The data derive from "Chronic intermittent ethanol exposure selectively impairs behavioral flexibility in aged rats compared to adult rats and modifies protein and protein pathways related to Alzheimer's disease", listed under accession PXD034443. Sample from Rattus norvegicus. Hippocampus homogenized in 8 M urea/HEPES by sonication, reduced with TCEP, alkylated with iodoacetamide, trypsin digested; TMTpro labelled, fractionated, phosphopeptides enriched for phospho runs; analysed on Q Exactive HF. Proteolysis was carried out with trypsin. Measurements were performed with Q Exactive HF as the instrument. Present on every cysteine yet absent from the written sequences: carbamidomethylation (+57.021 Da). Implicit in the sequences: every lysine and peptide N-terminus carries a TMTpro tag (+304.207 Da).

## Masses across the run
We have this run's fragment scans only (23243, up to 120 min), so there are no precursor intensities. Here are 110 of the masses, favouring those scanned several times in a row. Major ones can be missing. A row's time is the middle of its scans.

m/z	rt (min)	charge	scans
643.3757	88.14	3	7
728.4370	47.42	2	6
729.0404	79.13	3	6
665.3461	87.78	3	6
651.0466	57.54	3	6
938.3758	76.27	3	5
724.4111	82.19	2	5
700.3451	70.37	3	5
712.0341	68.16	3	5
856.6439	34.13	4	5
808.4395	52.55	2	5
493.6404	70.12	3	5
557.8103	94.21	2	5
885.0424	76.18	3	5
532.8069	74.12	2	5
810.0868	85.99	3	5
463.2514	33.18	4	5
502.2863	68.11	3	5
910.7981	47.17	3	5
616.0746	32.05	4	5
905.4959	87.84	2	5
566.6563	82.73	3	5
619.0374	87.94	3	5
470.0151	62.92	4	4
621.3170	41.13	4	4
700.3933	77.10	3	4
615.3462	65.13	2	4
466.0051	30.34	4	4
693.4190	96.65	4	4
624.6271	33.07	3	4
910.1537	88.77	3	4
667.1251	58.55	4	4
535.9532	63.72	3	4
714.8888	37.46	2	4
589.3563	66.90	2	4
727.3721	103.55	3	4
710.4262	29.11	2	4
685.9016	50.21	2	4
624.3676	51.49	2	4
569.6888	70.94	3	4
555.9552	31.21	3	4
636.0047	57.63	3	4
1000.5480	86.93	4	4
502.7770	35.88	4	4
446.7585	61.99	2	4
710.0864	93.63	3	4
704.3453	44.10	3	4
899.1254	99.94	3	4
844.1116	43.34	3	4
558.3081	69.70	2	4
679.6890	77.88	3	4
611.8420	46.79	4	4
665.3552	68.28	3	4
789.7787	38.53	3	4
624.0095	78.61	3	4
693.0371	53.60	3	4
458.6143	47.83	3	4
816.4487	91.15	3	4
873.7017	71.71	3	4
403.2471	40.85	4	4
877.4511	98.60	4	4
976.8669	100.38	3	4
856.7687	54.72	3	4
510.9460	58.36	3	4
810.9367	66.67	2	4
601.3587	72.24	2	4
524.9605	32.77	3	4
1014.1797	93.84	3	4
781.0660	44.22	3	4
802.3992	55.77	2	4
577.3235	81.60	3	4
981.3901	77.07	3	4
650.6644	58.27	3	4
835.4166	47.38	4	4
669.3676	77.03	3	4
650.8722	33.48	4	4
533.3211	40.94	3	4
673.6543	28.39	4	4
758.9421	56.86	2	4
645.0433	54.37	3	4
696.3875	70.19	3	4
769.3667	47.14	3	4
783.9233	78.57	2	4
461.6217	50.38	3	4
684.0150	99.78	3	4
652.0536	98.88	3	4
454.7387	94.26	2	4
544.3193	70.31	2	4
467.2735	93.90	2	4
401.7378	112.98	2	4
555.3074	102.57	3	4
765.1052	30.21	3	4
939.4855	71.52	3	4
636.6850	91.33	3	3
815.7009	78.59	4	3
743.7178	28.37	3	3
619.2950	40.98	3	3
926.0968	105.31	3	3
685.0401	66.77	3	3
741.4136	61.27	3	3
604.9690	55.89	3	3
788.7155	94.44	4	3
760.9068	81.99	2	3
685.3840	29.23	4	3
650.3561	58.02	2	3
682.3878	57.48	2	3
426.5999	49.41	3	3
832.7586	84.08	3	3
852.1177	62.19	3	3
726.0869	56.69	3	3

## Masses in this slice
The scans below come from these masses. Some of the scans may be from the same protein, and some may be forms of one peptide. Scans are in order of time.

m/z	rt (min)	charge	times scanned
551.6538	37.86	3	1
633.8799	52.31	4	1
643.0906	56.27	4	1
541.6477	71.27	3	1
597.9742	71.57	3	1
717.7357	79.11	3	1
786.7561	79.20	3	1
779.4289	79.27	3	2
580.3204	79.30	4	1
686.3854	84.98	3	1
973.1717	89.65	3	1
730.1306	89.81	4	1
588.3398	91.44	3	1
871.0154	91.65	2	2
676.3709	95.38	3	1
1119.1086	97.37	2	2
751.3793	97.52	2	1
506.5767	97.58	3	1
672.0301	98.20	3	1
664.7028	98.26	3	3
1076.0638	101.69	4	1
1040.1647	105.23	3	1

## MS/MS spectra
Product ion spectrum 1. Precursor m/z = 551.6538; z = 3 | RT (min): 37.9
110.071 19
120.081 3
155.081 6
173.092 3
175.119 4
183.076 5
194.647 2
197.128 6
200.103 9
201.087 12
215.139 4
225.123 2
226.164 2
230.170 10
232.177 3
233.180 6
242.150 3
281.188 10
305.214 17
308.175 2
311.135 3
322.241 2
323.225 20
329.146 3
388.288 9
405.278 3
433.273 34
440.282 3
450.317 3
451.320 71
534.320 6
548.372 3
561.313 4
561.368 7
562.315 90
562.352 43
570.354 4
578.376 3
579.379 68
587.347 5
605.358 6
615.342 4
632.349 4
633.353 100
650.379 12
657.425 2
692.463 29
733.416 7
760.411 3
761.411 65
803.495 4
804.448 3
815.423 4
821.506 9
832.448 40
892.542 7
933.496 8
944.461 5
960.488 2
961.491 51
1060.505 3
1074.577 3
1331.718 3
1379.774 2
Shortlist:
1. QEAQAEIQK (confidence 0.99)
Interpreted peaks: 633.353 = b3, 562.315 = b2, 451.320 = y1, 579.379 = y2, 761.411 = b4, 961.491 = b6, 562.352 = y2-NH3, 832.448 = b5, 433.273 = b1, 692.463 = y3, 305.214 = whole tag, 201.087 = int. EA, 200.103 = int. AQ, 821.506 = y4, 933.496 = a6, 561.368 = y2-H2O, 733.416 = a4, 892.542 = y5, 605.358 = a3, 534.320 = a2, 944.461 = b6-NH3, 183.076 = int. EA-H2O, 815.423 = b5-NH3, 803.495 = y4-H2O, 615.342 = b3-H2O, 405.278 = a1, 329.146 = int. EAQ, 173.092 = int. EA-CO, 311.135 = int. EAQ-H2O, 1074.577 = b7, 804.448 = a5, 242.150 = int. IQ, 226.164 = y1^2+

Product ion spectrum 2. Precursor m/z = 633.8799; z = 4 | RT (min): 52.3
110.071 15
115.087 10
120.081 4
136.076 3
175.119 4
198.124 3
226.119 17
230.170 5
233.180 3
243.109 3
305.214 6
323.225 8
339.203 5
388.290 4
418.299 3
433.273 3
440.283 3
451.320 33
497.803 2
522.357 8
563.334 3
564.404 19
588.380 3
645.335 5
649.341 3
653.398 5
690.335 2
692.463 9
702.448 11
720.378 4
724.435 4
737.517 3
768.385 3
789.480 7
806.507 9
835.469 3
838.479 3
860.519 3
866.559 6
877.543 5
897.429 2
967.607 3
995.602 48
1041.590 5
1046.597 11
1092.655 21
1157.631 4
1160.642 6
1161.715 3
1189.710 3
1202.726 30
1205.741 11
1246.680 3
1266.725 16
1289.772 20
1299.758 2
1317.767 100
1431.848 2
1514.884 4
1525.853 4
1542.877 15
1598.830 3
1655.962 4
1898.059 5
Shortlist:
1. KEEPPQPQLANGALK (confidence 0.99)
Interpreted peaks: 1317.767 = b6, 995.602 = b3, 451.320 = y1, 1092.655 = b4, 1289.772 = a6, 564.404 = y2, 226.119 = int. PQ, 1542.877 = b8, 806.507 = y5, 692.463 = y4, 789.480 = y5-NH3, 866.559 = b2, 305.214 = whole tag, 877.543 = y6, 1898.059 = b12, 339.203 = int. PQL, 1041.590 = b14^2+, 1655.962 = b9, 1514.884 = a8, 1525.853 = b8-NH3, 198.124 = int. PQ-CO, 967.607 = a3, 860.519 = y6-NH3, 737.517 = b1, 1189.710 = b5, 243.109 = int. ANG, 1161.715 = a5, 1299.758 = b6-H2O

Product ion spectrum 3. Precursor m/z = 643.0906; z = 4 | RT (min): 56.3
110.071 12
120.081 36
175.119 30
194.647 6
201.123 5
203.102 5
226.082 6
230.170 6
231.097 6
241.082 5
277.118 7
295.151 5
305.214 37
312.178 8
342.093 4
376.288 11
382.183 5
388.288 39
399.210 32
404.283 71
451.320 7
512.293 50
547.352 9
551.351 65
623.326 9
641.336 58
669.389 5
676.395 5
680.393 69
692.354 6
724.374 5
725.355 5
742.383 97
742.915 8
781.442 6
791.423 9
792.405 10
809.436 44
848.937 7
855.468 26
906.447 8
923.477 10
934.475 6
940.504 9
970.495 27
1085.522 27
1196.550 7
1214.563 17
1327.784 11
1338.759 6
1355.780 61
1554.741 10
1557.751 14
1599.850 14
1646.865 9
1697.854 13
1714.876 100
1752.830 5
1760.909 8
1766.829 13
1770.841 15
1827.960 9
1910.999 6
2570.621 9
Shortlist:
1. VFEENKEDDLTELSHR (confidence 0.99)
Interpreted peaks: 1714.876 = b9, 742.383 = y6, 404.283 = b1, 680.393 = b3, 551.351 = b2, 1355.780 = b6, 641.336 = y5, 512.293 = y4, 809.436 = b4, 305.214 = whole tag, 120.081 = immonium F, 399.210 = y3, 175.119 = y1, 970.495 = y8, 1085.522 = y9, 855.468 = y7, 1214.563 = y10, 1599.850 = b8, 1697.854 = b9-NH3, 110.071 = immonium H, 1327.784 = a6, 376.288 = a1, 792.405 = int. KEDD, 923.477 = b5, 1646.865 = y11, 1827.960 = b10, 623.326 = y5-H2O, 547.352 = int. NK, 791.423 = b4-H2O, 742.915 = b7^2+, 906.447 = b5-NH3, 1760.909 = y12, 312.178 = y2, 848.937 = b9-H2O^2+, 1196.550 = y10-H2O, 277.118 = int. FE, 231.097 = int. TE, 1910.999 = b11-H2O, 781.442 = a4, 1338.759 = b6-NH3, 203.102 = int. TE-CO, 295.151 = y2-NH3, 676.395 = int. ENK, 669.389 = b6-H2O^2+, 725.355 = y6-NH3, 382.183 = y3-NH3, 724.374 = y6-H2O, 201.123 = int. LS

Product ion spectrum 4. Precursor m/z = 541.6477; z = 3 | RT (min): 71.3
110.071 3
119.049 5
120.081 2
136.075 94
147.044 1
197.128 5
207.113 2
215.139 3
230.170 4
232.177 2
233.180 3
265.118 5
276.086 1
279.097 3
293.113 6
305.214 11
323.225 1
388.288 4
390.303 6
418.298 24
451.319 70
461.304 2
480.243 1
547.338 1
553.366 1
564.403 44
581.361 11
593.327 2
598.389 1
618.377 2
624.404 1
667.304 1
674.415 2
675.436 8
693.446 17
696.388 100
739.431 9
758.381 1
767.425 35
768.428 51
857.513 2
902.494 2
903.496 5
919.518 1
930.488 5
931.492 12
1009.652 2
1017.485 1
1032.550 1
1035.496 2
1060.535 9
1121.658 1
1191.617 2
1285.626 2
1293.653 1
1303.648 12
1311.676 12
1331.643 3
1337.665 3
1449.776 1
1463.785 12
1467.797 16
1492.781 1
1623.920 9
Shortlist:
1. LYDAYELK (confidence 0.99)
Interpreted peaks: 696.388 = b3, 136.075 = immonium Y, 451.319 = y1, 564.403 = y2, 767.425 = b4, 418.298 = b1, 693.446 = y3, 581.361 = b2, 305.214 = whole tag, 739.431 = a4, 675.436 = y3-H2O, 390.303 = a1, 293.113 = int. YE, 265.118 = int. YE-CO, 930.488 = b5, 279.097 = int. YD, 902.494 = a5, 553.366 = a2

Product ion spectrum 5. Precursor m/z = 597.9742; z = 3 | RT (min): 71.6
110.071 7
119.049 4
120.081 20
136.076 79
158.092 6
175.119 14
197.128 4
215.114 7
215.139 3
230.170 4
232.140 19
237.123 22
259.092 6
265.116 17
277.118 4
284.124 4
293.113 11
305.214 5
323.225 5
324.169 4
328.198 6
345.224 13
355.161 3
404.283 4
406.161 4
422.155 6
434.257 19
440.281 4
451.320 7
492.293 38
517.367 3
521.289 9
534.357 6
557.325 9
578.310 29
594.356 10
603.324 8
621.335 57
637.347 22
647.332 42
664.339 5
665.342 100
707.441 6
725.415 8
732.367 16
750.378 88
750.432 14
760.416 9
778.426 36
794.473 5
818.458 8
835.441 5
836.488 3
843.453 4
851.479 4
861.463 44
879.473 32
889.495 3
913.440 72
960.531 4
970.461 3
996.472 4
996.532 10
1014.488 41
Shortlist:
1. ESGSLTYEEFLGR (confidence 0.99)
Interpreted peaks: 665.342 = b4, 750.378 = y6, 136.076 = immonium Y, 913.440 = y7, 621.335 = y5, 861.463 = b6-H2O, 647.332 = b4-H2O, 1014.488 = y8, 492.293 = y4, 778.426 = b5, 879.473 = b6, 578.310 = b3, 237.123 = int. TY-CO, 637.347 = a4, 120.081 = immonium F, 232.140 = y2, 434.257 = b1, 265.116 = int. TY, 732.367 = y6-H2O, 175.119 = y1, 750.432 = a5, 345.224 = y3, 293.113 = int. YE, 521.289 = b2, 760.416 = b5-H2O, 603.324 = y5-H2O, 215.114 = y2-NH3, 328.198 = y3-NH3, 259.092 = int. EE, 158.092 = y1-NH3, 422.155 = int. YEE, 305.214 = whole tag, 406.161 = int. EEF, 197.128 = int. LT-H2O, 277.118 = int. EF, 996.472 = y8-H2O, 851.479 = a6, 215.139 = int. LT

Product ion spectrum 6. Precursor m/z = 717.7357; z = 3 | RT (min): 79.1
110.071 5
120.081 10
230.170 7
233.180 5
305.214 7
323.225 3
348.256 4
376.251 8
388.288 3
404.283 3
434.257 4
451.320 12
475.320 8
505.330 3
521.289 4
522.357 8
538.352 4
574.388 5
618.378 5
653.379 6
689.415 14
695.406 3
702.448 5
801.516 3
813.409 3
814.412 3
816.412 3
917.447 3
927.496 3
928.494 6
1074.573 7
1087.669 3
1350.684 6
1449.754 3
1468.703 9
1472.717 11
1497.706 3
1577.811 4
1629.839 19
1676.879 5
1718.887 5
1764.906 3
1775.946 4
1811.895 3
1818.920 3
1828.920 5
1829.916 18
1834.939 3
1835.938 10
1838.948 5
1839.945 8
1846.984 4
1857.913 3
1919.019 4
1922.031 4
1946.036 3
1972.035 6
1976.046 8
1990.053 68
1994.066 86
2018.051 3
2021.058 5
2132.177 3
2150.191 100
Shortlist:
1. AVVQVFEGTSGIDAK, carrying a sodium ion in place of a proton (+21.982 Da) at an undetermined site (confidence 0.90)
Interpreted peaks: 1629.839 = b13, 451.320 = y1, 120.081 = immonium F, 522.357 = y2, 475.320 = b2, 376.251 = b1, 305.214 = whole tag, 1350.684 = y10, 1676.879 = y13, 702.448 = b4, 574.388 = b3, 1577.811 = y12, 1775.946 = y14, 348.256 = a1, 801.516 = b5, 505.330 = y2-NH3, 1449.754 = y11

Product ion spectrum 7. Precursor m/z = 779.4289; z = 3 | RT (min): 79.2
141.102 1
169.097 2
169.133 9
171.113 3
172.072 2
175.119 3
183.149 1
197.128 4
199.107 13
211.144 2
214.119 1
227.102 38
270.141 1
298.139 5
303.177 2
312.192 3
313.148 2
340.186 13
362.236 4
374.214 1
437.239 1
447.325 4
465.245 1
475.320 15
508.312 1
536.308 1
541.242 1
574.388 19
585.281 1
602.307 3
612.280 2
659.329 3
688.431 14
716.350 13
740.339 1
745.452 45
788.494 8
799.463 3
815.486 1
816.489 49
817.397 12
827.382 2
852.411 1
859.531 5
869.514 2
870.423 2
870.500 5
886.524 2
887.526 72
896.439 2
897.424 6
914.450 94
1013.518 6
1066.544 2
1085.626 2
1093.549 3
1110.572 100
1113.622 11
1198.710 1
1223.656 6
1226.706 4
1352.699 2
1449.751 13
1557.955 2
Shortlist:
1. GIVNGAAPELPVPTGGPMAGAR (confidence 0.99)
Interpreted peaks: 1110.572 = y12, 914.450 = y10, 887.526 = b7, 816.489 = b6, 745.452 = b5, 227.102 = int. PE, 574.388 = b3, 475.320 = b2, 688.431 = b4, 1449.751 = y15, 716.350 = y8, 340.186 = int. PEL, 199.107 = int. PT, 817.397 = y9, 1113.622 = b9, 169.133 = int. PV-CO, 788.494 = a6, 1223.656 = y13, 1013.518 = y11, 897.424 = y10-NH3, 859.531 = a7, 870.500 = b7-NH3, 298.139 = int. APE, 197.128 = int. PV, 1226.706 = b10, 362.236 = b1, 447.325 = a2, 659.329 = y7, 602.307 = y6, 1093.549 = y12-NH3, 799.463 = b6-NH3, 171.113 = int. PT-CO, 175.119 = y1, 1352.699 = y14, 169.097 = int. AP, 211.144 = int. LP, 896.439 = y10-H2O, 172.072 = int. NG, 869.514 = b7-H2O, 313.148 = int. PTGG, 1085.626 = a9, 303.177 = y3, 437.239 = int. PELP, 536.308 = int. PELPV, 141.102 = int. AP-CO, 541.242 = int. PTGGPM, 585.281 = y6-NH3, 214.119 = int. VN, 1198.710 = a10, 374.214 = y4, 183.149 = int. LP-CO

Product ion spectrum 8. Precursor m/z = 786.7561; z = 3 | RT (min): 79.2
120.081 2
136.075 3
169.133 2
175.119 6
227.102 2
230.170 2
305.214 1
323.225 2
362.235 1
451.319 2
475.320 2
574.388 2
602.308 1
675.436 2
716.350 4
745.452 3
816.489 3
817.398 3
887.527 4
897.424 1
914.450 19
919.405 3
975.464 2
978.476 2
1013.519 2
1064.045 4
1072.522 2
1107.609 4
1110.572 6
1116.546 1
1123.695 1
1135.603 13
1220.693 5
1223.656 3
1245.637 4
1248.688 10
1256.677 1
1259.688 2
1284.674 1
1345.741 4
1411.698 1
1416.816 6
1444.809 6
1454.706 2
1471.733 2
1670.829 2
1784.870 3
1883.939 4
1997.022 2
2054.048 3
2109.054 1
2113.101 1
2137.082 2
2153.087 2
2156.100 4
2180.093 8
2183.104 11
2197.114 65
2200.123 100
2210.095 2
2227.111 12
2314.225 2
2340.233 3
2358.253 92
Compared with scan 7, the neutral mass is about 21.98 Da heavier. Shared peaks include scan 7's y1, y6, y8, y9, y10, y11, y12 and y13. Shifted by that mass: scan 7's b9 to 1135.603, b10 to 1248.688, y15 to 1471.733.
Shortlist:
1. GIVNGAAPELPVPTGGPMAGAR with a sodium ion in place of a proton (+21.982 Da); the site is not settled (confidence 0.90)
Interpreted peaks: 2358.253 = p, 914.450 = y10, 1135.603 = b9, 1248.688 = b10, 1444.809 = b12, 1110.572 = y12, 1416.816 = a12, 175.119 = y1, 1220.693 = a10, 887.527 = b7, 1107.609 = a9, 1345.741 = b11, 1883.939 = y20, 716.350 = y8, 1223.656 = y13, 816.489 = b6, 745.452 = b5, 817.398 = y9, 1784.870 = y19, 1454.706 = y15-NH3, 574.388 = b3, 475.320 = b2, 1471.733 = y15, 1013.519 = y11, 1670.829 = y18, 1997.022 = y21, 305.214 = whole tag, 362.235 = b1, 897.424 = y10-NH3, 2113.101 = b20, 602.308 = y6

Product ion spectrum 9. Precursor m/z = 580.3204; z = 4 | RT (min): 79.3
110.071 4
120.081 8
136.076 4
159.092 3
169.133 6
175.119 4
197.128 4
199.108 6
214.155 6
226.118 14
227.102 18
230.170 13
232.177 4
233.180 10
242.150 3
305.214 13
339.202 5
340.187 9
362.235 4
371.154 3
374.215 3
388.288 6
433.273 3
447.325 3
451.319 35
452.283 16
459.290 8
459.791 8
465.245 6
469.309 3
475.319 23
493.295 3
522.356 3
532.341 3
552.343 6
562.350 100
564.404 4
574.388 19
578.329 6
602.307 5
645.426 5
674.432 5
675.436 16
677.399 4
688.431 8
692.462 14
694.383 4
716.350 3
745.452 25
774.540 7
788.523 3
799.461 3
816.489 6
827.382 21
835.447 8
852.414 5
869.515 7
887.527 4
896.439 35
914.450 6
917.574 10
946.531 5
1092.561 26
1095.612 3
Relative to scan 7, the neutral mass is about 18.01 Da lighter. Recurring here: scan 7's b4, b5, b6, b7, y1, y4, y6 and y8. Moved by the same mass: that scan's y10 to 896.439, y12 to 1092.561.
Shortlist:
1. GIVNGAAPELPVPT(-h2o)GGPMAGAR (confidence 0.85)
Interpreted peaks: 896.439 = y10, 1092.561 = y12, 745.452 = b5, 475.319 = b2, 574.388 = b3, 305.214 = whole tag, 340.187 = int. PEL, 688.431 = b4, 869.515 = b7-H2O, 816.489 = b6, 602.307 = y6, 362.235 = b1, 887.527 = b7, 175.119 = y1, 799.461 = b6-NH3, 1095.612 = b9-H2O, 716.350 = y8, 374.215 = y4, 447.325 = a2

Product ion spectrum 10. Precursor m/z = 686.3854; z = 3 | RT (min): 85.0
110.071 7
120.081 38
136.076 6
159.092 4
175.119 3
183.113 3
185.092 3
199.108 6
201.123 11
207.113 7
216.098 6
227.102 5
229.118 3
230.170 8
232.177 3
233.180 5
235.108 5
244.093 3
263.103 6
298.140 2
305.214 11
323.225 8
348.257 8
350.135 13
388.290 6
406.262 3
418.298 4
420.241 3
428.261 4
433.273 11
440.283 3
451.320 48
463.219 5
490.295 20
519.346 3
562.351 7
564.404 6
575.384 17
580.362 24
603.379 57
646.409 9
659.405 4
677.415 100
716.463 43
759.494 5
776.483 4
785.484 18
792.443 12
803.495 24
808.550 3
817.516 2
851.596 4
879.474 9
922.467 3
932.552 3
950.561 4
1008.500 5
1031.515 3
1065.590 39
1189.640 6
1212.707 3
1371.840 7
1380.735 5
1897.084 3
Shortlist:
1. QGILSFDLSDPEK (confidence 0.99)
Interpreted peaks: 677.415 = y3, 603.379 = b3, 451.320 = y1, 716.463 = b4, 1065.590 = b7, 120.081 = immonium F, 803.495 = b5, 580.362 = y2, 490.295 = b2, 785.484 = b5-H2O, 575.384 = a3, 350.135 = int. SFD, 792.443 = y4, 305.214 = whole tag, 201.123 = int. LS, 433.273 = b1, 879.474 = y5, 207.113 = int. SF-CO, 562.351 = y2-H2O, 199.108 = int. PE-CO, 263.103 = int. FD, 463.219 = int. LSFD, 235.108 = int. SF, 1380.735 = b10, 227.102 = int. PE, 950.561 = b6, 659.405 = y3-H2O, 183.113 = int. LS-H2O, 932.552 = b6-H2O, 229.118 = int. DL

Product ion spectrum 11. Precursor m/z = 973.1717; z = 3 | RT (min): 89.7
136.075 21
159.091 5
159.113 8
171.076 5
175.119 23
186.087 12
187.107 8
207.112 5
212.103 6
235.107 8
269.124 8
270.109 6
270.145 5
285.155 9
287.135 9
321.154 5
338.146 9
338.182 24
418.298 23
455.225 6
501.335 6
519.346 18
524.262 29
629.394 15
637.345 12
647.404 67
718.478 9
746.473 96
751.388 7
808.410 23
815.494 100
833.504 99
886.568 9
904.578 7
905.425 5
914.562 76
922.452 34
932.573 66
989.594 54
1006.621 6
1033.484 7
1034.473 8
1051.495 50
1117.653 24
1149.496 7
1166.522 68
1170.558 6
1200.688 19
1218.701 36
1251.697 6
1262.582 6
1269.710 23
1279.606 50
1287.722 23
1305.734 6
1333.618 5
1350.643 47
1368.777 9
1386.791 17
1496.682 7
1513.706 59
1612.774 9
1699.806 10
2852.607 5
Shortlist:
1. LTQVSVGQTSVYALDENGNLWYR (confidence 0.99)
Interpreted peaks: 815.494 = b5-H2O, 833.504 = b5, 746.473 = b4, 914.562 = b6-H2O, 1166.522 = y9, 647.404 = b3, 932.573 = b6, 1513.706 = y12, 989.594 = b7, 1051.495 = y8, 1279.606 = y10, 1350.643 = y11, 1218.701 = b9, 922.452 = y7, 524.262 = y3, 338.182 = y2, 1117.653 = b8, 175.119 = y1, 808.410 = y6, 1287.722 = b10-H2O, 418.298 = b1, 136.075 = immonium Y, 1200.688 = b9-H2O, 519.346 = b2, 1386.791 = b11-H2O, 629.394 = b3-H2O, 637.345 = y4, 186.087 = int. GQ, 1699.806 = y14, 1612.774 = y13, 718.478 = a4, 287.135 = int. GQT, 285.155 = int. VGQ, 1034.473 = y8-NH3, 187.107 = int. VS, 269.124 = int. GQT-H2O, 235.107 = int. YA, 159.113 = int. VS-CO, 904.578 = a6, 751.388 = y5, 1149.496 = y9-NH3, 1496.682 = y12-NH3, 1033.484 = y8-H2O, 1305.734 = b10, 501.335 = b2-H2O, 1262.582 = y10-NH3, 207.112 = int. YA-CO, 905.425 = y7-NH3, 321.154 = y2-NH3, 1333.618 = y11-NH3, 159.091 = immonium W

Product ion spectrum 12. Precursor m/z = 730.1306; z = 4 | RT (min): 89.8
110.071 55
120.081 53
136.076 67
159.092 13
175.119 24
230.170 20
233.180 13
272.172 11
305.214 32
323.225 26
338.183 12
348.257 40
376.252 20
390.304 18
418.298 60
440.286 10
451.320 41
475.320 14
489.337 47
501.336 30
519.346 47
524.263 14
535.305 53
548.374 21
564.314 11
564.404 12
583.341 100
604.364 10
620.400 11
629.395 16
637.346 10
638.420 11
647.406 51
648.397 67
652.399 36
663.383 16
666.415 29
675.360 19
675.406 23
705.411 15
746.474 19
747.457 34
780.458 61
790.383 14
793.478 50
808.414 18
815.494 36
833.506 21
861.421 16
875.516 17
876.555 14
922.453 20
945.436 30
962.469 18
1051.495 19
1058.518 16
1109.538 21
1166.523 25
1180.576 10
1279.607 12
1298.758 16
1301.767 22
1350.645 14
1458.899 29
The same neutral mass as scan 11, at another charge and at about the same time. The peaks in common include that scan's y3, y4, y6, y7, y8, y9, y10 and y11.
Shortlist:
1. LTQVSVGQTSVYALDENGNLWYR (confidence 0.99)
Interpreted peaks: 136.076 = immonium Y, 418.298 = b1, 647.406 = b3, 519.346 = b2, 815.494 = b5-H2O, 305.214 = whole tag, 501.336 = b2-H2O, 1166.523 = y9, 175.119 = y1, 833.506 = b5, 922.453 = y7, 1051.495 = y8, 746.474 = b4, 390.304 = a1, 808.414 = y6, 629.395 = b3-H2O, 524.263 = y3, 1350.645 = y11, 159.092 = immonium W, 1279.607 = y10, 338.183 = y2, 637.346 = y4

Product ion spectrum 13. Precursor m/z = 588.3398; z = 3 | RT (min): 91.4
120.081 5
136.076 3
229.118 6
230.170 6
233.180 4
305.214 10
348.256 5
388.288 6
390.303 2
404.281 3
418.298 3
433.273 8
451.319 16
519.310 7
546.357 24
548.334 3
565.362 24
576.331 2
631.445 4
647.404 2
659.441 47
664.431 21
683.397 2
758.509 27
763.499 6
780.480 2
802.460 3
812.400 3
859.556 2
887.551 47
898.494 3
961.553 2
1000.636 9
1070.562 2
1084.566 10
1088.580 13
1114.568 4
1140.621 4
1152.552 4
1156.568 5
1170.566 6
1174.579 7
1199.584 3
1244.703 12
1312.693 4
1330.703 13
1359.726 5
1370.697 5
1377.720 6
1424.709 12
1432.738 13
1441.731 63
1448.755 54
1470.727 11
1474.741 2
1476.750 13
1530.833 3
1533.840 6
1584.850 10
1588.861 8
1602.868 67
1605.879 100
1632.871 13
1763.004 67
Shortlist: no peptide assigned

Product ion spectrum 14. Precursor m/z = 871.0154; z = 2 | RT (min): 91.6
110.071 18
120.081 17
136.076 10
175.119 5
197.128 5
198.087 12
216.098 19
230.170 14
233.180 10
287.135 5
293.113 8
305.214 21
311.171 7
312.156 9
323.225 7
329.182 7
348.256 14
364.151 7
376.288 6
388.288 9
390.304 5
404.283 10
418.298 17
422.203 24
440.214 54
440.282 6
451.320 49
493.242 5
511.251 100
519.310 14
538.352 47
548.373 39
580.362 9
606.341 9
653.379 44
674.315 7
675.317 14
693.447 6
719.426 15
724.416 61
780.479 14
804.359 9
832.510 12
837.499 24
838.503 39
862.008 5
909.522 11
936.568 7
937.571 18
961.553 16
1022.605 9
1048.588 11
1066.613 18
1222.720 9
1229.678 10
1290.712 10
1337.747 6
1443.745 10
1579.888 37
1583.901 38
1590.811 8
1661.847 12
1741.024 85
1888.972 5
Shortlist:
1. VDSLLESLEK (confidence 0.99)
Interpreted peaks: 1741.024 = p, 451.320 = y1, 305.214 = whole tag, 961.553 = b6, 719.426 = b4, 519.310 = b2, 780.479 = y4, 832.510 = b5, 909.522 = y5, 1048.588 = b7, 404.283 = b1, 1290.712 = b9, 1022.605 = y6, 580.362 = y2, 1222.720 = y8, 606.341 = b3, 1337.747 = y9, 693.447 = y3, 376.288 = a1, 862.008 = p-H2O^2+

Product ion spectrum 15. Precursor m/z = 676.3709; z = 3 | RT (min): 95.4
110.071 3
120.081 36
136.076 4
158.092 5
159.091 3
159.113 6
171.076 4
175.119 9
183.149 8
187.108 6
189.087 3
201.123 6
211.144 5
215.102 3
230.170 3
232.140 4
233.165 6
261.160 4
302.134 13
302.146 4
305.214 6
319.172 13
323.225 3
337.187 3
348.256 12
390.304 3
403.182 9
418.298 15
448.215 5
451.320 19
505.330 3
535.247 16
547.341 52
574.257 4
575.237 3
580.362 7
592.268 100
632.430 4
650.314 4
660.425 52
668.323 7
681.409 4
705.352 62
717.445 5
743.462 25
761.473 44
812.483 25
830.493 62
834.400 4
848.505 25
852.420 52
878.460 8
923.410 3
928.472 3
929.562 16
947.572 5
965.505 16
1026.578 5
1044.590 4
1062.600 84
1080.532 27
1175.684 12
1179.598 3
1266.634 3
Shortlist:
1. IEITSVDLFLGSESGR (confidence 0.99)
Interpreted peaks: 592.268 = y6, 1062.600 = b7, 705.352 = y7, 830.493 = b5-H2O, 660.425 = b3, 852.420 = y8, 547.341 = b2, 761.473 = b4, 120.081 = immonium F, 1080.532 = y10, 743.462 = b4-H2O, 848.505 = b5, 965.505 = y9, 535.247 = y5, 929.562 = b6-H2O, 418.298 = b1, 319.172 = y3, 302.134 = int. SVD, 1175.684 = b8, 175.119 = y1, 403.182 = int. TSVD, 233.165 = int. LF-CO, 305.214 = whole tag, 159.113 = int. SV-CO, 187.108 = int. SV, 448.215 = y4, 947.572 = b6, 158.092 = y1-NH3, 1044.590 = b7-H2O, 574.257 = y6-H2O, 632.430 = a3, 232.140 = y2, 261.160 = int. LF, 302.146 = y3-NH3, 171.076 = int. TS-H2O, 1266.634 = y12, 390.304 = a1, 189.087 = int. TS, 1179.598 = y11, 215.102 = int. VD, 575.237 = y6-NH3

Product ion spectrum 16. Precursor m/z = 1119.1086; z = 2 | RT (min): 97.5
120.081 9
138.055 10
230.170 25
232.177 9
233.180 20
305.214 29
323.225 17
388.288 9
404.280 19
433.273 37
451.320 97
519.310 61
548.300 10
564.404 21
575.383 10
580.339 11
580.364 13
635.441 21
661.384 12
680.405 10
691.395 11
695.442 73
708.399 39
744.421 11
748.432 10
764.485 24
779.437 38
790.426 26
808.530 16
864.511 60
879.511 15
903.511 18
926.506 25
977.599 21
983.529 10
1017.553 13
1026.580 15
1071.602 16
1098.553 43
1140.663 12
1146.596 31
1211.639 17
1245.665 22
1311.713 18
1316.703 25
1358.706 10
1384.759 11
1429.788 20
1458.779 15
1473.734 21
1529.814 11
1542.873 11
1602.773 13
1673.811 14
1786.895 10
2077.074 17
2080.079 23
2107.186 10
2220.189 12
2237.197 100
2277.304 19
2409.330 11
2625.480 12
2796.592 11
Shortlist:
1. QFQAFGDLFDEAIK (confidence 0.99)
Interpreted peaks: 2237.197 = p, 451.320 = y1, 1098.553 = b7, 708.399 = b3, 779.437 = b4, 433.273 = b1, 305.214 = whole tag, 926.506 = b5, 764.485 = y4, 1473.734 = b10, 635.441 = y3, 564.404 = y2, 1311.713 = y9, 1211.639 = b8, 1458.779 = y10, 879.511 = y5, 1026.580 = y6, 1673.811 = b12, 1602.773 = b11, 1529.814 = y11, 580.339 = b2, 1358.706 = b9, 983.529 = b6, 680.405 = a3, 1786.895 = b13, 120.081 = immonium F

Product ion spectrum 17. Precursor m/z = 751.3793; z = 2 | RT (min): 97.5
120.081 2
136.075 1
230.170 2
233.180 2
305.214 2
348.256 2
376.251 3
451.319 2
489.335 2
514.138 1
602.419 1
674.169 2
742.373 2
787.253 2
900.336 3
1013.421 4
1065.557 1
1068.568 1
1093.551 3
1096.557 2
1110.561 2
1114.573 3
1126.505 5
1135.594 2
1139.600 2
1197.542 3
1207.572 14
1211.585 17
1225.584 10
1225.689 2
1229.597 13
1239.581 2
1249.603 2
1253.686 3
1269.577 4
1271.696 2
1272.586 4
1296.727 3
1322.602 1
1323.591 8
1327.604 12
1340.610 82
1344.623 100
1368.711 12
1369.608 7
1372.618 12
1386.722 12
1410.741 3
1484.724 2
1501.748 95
Shortlist:
1. ALLLLCGGEDD plus a sodium ion in place of a proton (+21.982 Da), site not determined (confidence 0.40)
Interpreted peaks: 1501.748 = p, 1368.711 = b10, 1126.505 = y10, 1013.421 = y9, 376.251 = b1, 900.336 = y8, 1253.686 = b9, 787.253 = y7, 1225.689 = a9, 305.214 = whole tag, 348.256 = a1, 742.373 = p-H2O^2+, 489.335 = b2, 674.169 = y6, 602.419 = b3, 514.138 = y5

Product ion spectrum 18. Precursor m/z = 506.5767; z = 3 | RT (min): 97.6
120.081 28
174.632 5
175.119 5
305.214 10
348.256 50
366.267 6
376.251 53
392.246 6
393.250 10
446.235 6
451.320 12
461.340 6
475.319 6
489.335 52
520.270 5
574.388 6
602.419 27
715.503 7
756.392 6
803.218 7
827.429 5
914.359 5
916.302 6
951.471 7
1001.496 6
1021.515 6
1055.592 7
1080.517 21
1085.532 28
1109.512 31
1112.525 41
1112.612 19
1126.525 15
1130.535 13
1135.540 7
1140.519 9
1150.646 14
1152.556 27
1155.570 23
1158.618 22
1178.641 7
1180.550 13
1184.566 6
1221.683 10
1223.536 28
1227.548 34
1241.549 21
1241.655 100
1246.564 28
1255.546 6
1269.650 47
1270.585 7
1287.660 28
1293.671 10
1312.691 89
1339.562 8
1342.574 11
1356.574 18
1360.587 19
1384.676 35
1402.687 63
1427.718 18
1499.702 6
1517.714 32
Shortlist:
1. ALLLLCGGEDD with a calcium ion in place of two protons (+37.947 Da); the site is not settled (confidence 0.90)
Interpreted peaks: 1241.655 = a9, 376.251 = b1, 489.335 = b2, 348.256 = a1, 1269.650 = b9, 1384.676 = b10, 1517.714 = p, 602.419 = b3, 305.214 = whole tag, 803.218 = y7, 715.503 = b4, 916.302 = y8, 461.340 = a2

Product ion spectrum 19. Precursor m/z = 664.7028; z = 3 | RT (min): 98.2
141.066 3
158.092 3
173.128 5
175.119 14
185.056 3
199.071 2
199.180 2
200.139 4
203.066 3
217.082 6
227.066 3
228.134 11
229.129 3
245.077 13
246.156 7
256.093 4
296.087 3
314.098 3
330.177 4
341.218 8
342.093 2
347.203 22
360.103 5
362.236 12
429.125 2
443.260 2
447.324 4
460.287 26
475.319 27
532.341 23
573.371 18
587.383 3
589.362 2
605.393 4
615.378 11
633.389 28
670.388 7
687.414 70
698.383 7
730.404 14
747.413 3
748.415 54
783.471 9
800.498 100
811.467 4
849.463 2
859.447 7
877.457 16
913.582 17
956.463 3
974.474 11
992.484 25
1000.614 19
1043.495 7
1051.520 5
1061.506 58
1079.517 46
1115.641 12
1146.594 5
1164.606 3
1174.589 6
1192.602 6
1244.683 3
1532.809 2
Shortlist:
1. GLGTDEDSILNLLTAR (confidence 0.99)
Interpreted peaks: 800.498 = y7, 687.414 = y6, 1061.506 = b8-H2O, 748.415 = b5, 1079.517 = b8, 633.389 = b4, 475.319 = b2, 460.287 = y4, 992.484 = b7, 532.341 = b3, 347.203 = y3, 1000.614 = y9, 573.371 = y5, 913.582 = y8, 877.457 = b6, 730.404 = b5-H2O, 175.119 = y1, 245.077 = int. DE, 362.236 = b1, 1115.641 = y10, 228.134 = int. LN, 615.378 = b4-H2O, 974.474 = b7-H2O, 783.471 = y7-NH3, 341.218 = int. ILN, 859.447 = b6-H2O, 670.388 = y6-NH3, 246.156 = y2, 1192.602 = b9, 1174.589 = b9-H2O, 217.082 = int. TD, 1051.520 = a8, 360.103 = int. DED, 447.324 = a2, 200.139 = int. LN-CO, 330.177 = y3-NH3, 605.393 = a4, 227.066 = int. DE-H2O, 203.066 = int. DS, 1164.606 = a9, 229.129 = y2-NH3, 158.092 = y1-NH3, 1244.683 = y11, 185.056 = int. DS-H2O, 1532.809 = b12, 199.071 = int. TD-H2O, 443.260 = y4-NH3, 342.093 = int. DED-H2O, 849.463 = a6

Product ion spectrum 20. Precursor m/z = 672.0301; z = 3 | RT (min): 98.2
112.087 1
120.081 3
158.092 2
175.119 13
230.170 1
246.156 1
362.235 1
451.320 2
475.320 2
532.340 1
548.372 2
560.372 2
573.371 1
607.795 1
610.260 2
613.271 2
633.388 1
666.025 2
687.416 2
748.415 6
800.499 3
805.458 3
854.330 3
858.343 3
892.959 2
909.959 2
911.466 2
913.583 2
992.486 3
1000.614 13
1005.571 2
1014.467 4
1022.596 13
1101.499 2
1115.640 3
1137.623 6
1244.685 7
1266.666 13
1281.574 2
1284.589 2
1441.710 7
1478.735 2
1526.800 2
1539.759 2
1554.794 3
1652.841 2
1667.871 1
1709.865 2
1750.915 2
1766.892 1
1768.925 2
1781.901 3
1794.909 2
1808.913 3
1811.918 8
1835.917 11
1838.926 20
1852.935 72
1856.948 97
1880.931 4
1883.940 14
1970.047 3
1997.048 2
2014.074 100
Compared with scan 19, the neutral mass is about 21.98 Da heavier. Recurring here: scan 19's b5, y1, y2, y5, y6, y7, y8 and y9. Moved by the same mass: scan 19's b7 to 1014.467, b8 to 1101.499, b12 to 1554.794, y10 to 1137.623, y11 to 1266.666.
Shortlist:
1. GLGTDEDSILNLLTAR plus a sodium ion in place of a proton (+21.982 Da), site not determined (confidence 0.90)
Interpreted peaks: 2014.074 = p, 1266.666 = y11, 175.119 = y1, 1000.614 = y9, 1441.710 = b11, 748.415 = b5, 1137.623 = y10, 1014.467 = b7, 1554.794 = b12, 800.499 = y7, 1768.925 = b14, 1539.759 = y14, 687.416 = y6, 666.025 = p-H2O^3+, 475.320 = b2, 1526.800 = a12, 1750.915 = b14-H2O, 1101.499 = b8, 158.092 = y1-NH3, 1652.841 = y15, 913.583 = y8, 246.156 = y2, 532.340 = b3, 1667.871 = b13, 633.388 = b4, 112.087 = immonium R-NH3, 573.371 = y5, 362.235 = b1

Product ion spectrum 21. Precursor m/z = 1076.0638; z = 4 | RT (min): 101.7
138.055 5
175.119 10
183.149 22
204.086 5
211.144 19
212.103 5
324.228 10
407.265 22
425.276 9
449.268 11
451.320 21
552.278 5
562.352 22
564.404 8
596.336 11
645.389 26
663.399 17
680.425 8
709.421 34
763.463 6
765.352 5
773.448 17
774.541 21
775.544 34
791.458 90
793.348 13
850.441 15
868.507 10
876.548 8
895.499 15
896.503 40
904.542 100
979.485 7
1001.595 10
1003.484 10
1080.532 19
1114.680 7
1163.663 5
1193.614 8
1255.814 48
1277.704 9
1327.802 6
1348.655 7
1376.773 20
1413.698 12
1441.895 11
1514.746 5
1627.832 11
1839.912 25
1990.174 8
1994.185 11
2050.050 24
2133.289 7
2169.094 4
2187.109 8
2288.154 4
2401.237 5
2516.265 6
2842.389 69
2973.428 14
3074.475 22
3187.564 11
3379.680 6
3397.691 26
Shortlist:
1. GSITQIPILTMPNDDITHPIPDLTGYITEGQIYVDR (confidence 0.99)
Interpreted peaks: 904.542 = b6, 791.458 = b5, 2842.389 = y25, 3397.691 = y30, 645.389 = b4-H2O, 1839.912 = y16, 2050.050 = y18, 562.352 = b3, 183.149 = int. IP-CO, 3074.475 = y27, 211.144 = int. IP, 1080.532 = y9, 773.448 = b5-H2O, 663.399 = b4, 850.441 = y7, 2973.428 = y26, 1413.698 = y12, 3187.564 = y28, 1627.832 = y14, 449.268 = b2, 324.228 = int. IPI, 175.119 = y1, 1001.595 = b7, 425.276 = int. PILT, 1193.614 = y10, 2187.109 = y19, 876.548 = a6, 1114.680 = b8, 979.485 = y8, 3379.680 = y30-H2O, 2516.265 = y22, 763.463 = a5, 552.278 = y4, 1514.746 = y13, 2401.237 = y21, 212.103 = int. PN, 2169.094 = y19-H2O, 2288.154 = y20

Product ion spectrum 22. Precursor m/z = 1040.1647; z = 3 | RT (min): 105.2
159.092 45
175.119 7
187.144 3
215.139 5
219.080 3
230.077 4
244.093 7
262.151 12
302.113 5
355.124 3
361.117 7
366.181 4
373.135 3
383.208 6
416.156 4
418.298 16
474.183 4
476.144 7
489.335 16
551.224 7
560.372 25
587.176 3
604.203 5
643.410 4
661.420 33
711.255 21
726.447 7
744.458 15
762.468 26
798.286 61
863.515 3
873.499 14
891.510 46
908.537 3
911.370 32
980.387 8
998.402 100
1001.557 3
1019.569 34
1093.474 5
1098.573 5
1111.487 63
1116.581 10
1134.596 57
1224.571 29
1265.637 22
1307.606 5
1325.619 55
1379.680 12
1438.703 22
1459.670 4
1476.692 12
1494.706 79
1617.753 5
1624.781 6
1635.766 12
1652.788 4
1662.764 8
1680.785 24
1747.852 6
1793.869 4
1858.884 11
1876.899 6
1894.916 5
Shortlist:
1. LAATTEQDMNDWLTLLSLSCCESR (confidence 0.99)
Interpreted peaks: 998.402 = y8, 1494.706 = b11, 1111.487 = y9, 798.286 = y6, 1134.596 = b8, 1325.619 = y11, 891.510 = b6, 159.092 = immonium W, 1019.569 = b7, 661.420 = b4, 911.370 = y7, 1224.571 = y10, 762.468 = b5, 560.372 = b3, 1680.785 = b12, 1438.703 = y12, 1265.637 = b9, 711.255 = y5, 418.298 = b1, 489.335 = b2, 744.458 = b5-H2O, 873.499 = b6-H2O, 1379.680 = b10, 262.151 = y2, 1476.692 = b11-H2O, 1116.581 = b8-H2O, 1662.764 = b12-H2O, 980.387 = y8-H2O, 476.144 = int. DMND, 175.119 = y1, 551.224 = y4, 361.117 = int. DMN, 244.093 = int. QD, 1876.899 = b14-H2O, 1624.781 = y13, 1894.916 = b14, 215.139 = int. LT, 1307.606 = y11-H2O, 302.113 = int. DW, 1093.474 = y9-H2O, 1793.869 = b13, 643.410 = b4-H2O, 230.077 = int. ND, 416.156 = int. NDW, 1652.788 = a12, 474.183 = int. TEQD, 187.144 = int. LT-CO, 1001.557 = b7-H2O, 355.124 = int. EQD-H2O, 373.135 = int. EQD, 863.515 = a6

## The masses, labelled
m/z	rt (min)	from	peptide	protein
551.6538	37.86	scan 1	QEAQAEIQK	Diaph2
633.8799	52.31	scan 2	KEEPPQPQLANGALK	Rab5if
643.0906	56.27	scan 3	VFEENKEDDLTELSHR	Diaph2
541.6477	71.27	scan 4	LYDAYELK	Anxa5
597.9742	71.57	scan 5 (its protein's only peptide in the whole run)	ESGSLTYEEFLGR	Rnf141 (rests on one peptide)
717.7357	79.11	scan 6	AVVQVFEGTSGIDAK + a sodium ion in place of a proton (+21.982 Da) (site open)	Atp6v1b2
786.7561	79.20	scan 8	GIVNGAAPELPVPTGGPMAGAR, carrying a sodium ion in place of a proton (+21.982 Da) at an undetermined site	Atp6v1b2
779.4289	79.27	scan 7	GIVNGAAPELPVPTGGPMAGAR	Atp6v1b2
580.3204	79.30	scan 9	GIVNGAAPELPVPT(-h2o)GGPMAGAR	Atp6v1b2
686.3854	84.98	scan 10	QGILSFDLSDPEK	Trappc11
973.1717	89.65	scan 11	LTQVSVGQTSVYALDENGNLWYR	Tecpr1
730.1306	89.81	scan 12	LTQVSVGQTSVYALDENGNLWYR	Tecpr1
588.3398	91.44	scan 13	unknown	-
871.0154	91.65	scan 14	VDSLLESLEK	Hnrnpc
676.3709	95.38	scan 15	IEITSVDLFLGSESGR	Trappc11
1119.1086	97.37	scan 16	QFQAFGDLFDEAIK	Trappc11
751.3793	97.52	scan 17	ALLLLCGGEDD with a sodium ion in place of a proton (+21.982 Da) (unlocalised) (only a guess)	Anxa5, if the peptide is right
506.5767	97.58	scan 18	ALLLLCGGEDD with a calcium ion in place of two protons (+37.947 Da); the site is not settled	Anxa5
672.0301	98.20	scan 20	GLGTDEDSILNLLTAR + a sodium ion in place of a proton (+21.982 Da) (site open)	Anxa5
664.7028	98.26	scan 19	GLGTDEDSILNLLTAR	Anxa5
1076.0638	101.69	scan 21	GSITQIPILTMPNDDITHPIPDLTGYITEGQIYVDR	Atp6v1b2
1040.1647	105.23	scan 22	LAATTEQDMNDWLTLLSLSCCESR	Tecpr1

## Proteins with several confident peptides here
- Scans 1 and 3: 2 peptides of Diaphanous-related formin 2 (Diaph2, A0A8I5ZUN2). These scans cover residues 388-403 and 521-529 of its 1101 residues.
- Scans 4, 18, 19 and 20: 3 peptides of Annexin A5 (Anxa5, P14668). These scans cover residues 28-43, 88-95 and 309-319 of its 319 residues. Scan 17 may belong here too.
- Scans 6, 7, 8, 9 and 21: 3 peptides of V-type proton ATPase subunit B, brain isoform (Atp6v1b2, P62815). These scans cover residues 8-29, 94-108 and 346-381 of its 511 residues.
- Scans 10, 15 and 16: 3 peptides of Trafficking protein particle complex subunit 11 (Trappc11, D3ZHI8). These scans cover residues 322-335, 399-411 and 682-697 of its 1193 residues.
- Scans 11, 12 and 22: 2 peptides of Tectonin beta-propeller repeat-containing protein 1 (Tecpr1, Q3ZBA0). These scans cover residues 702-725 and 1041-1063 of its 1166 residues.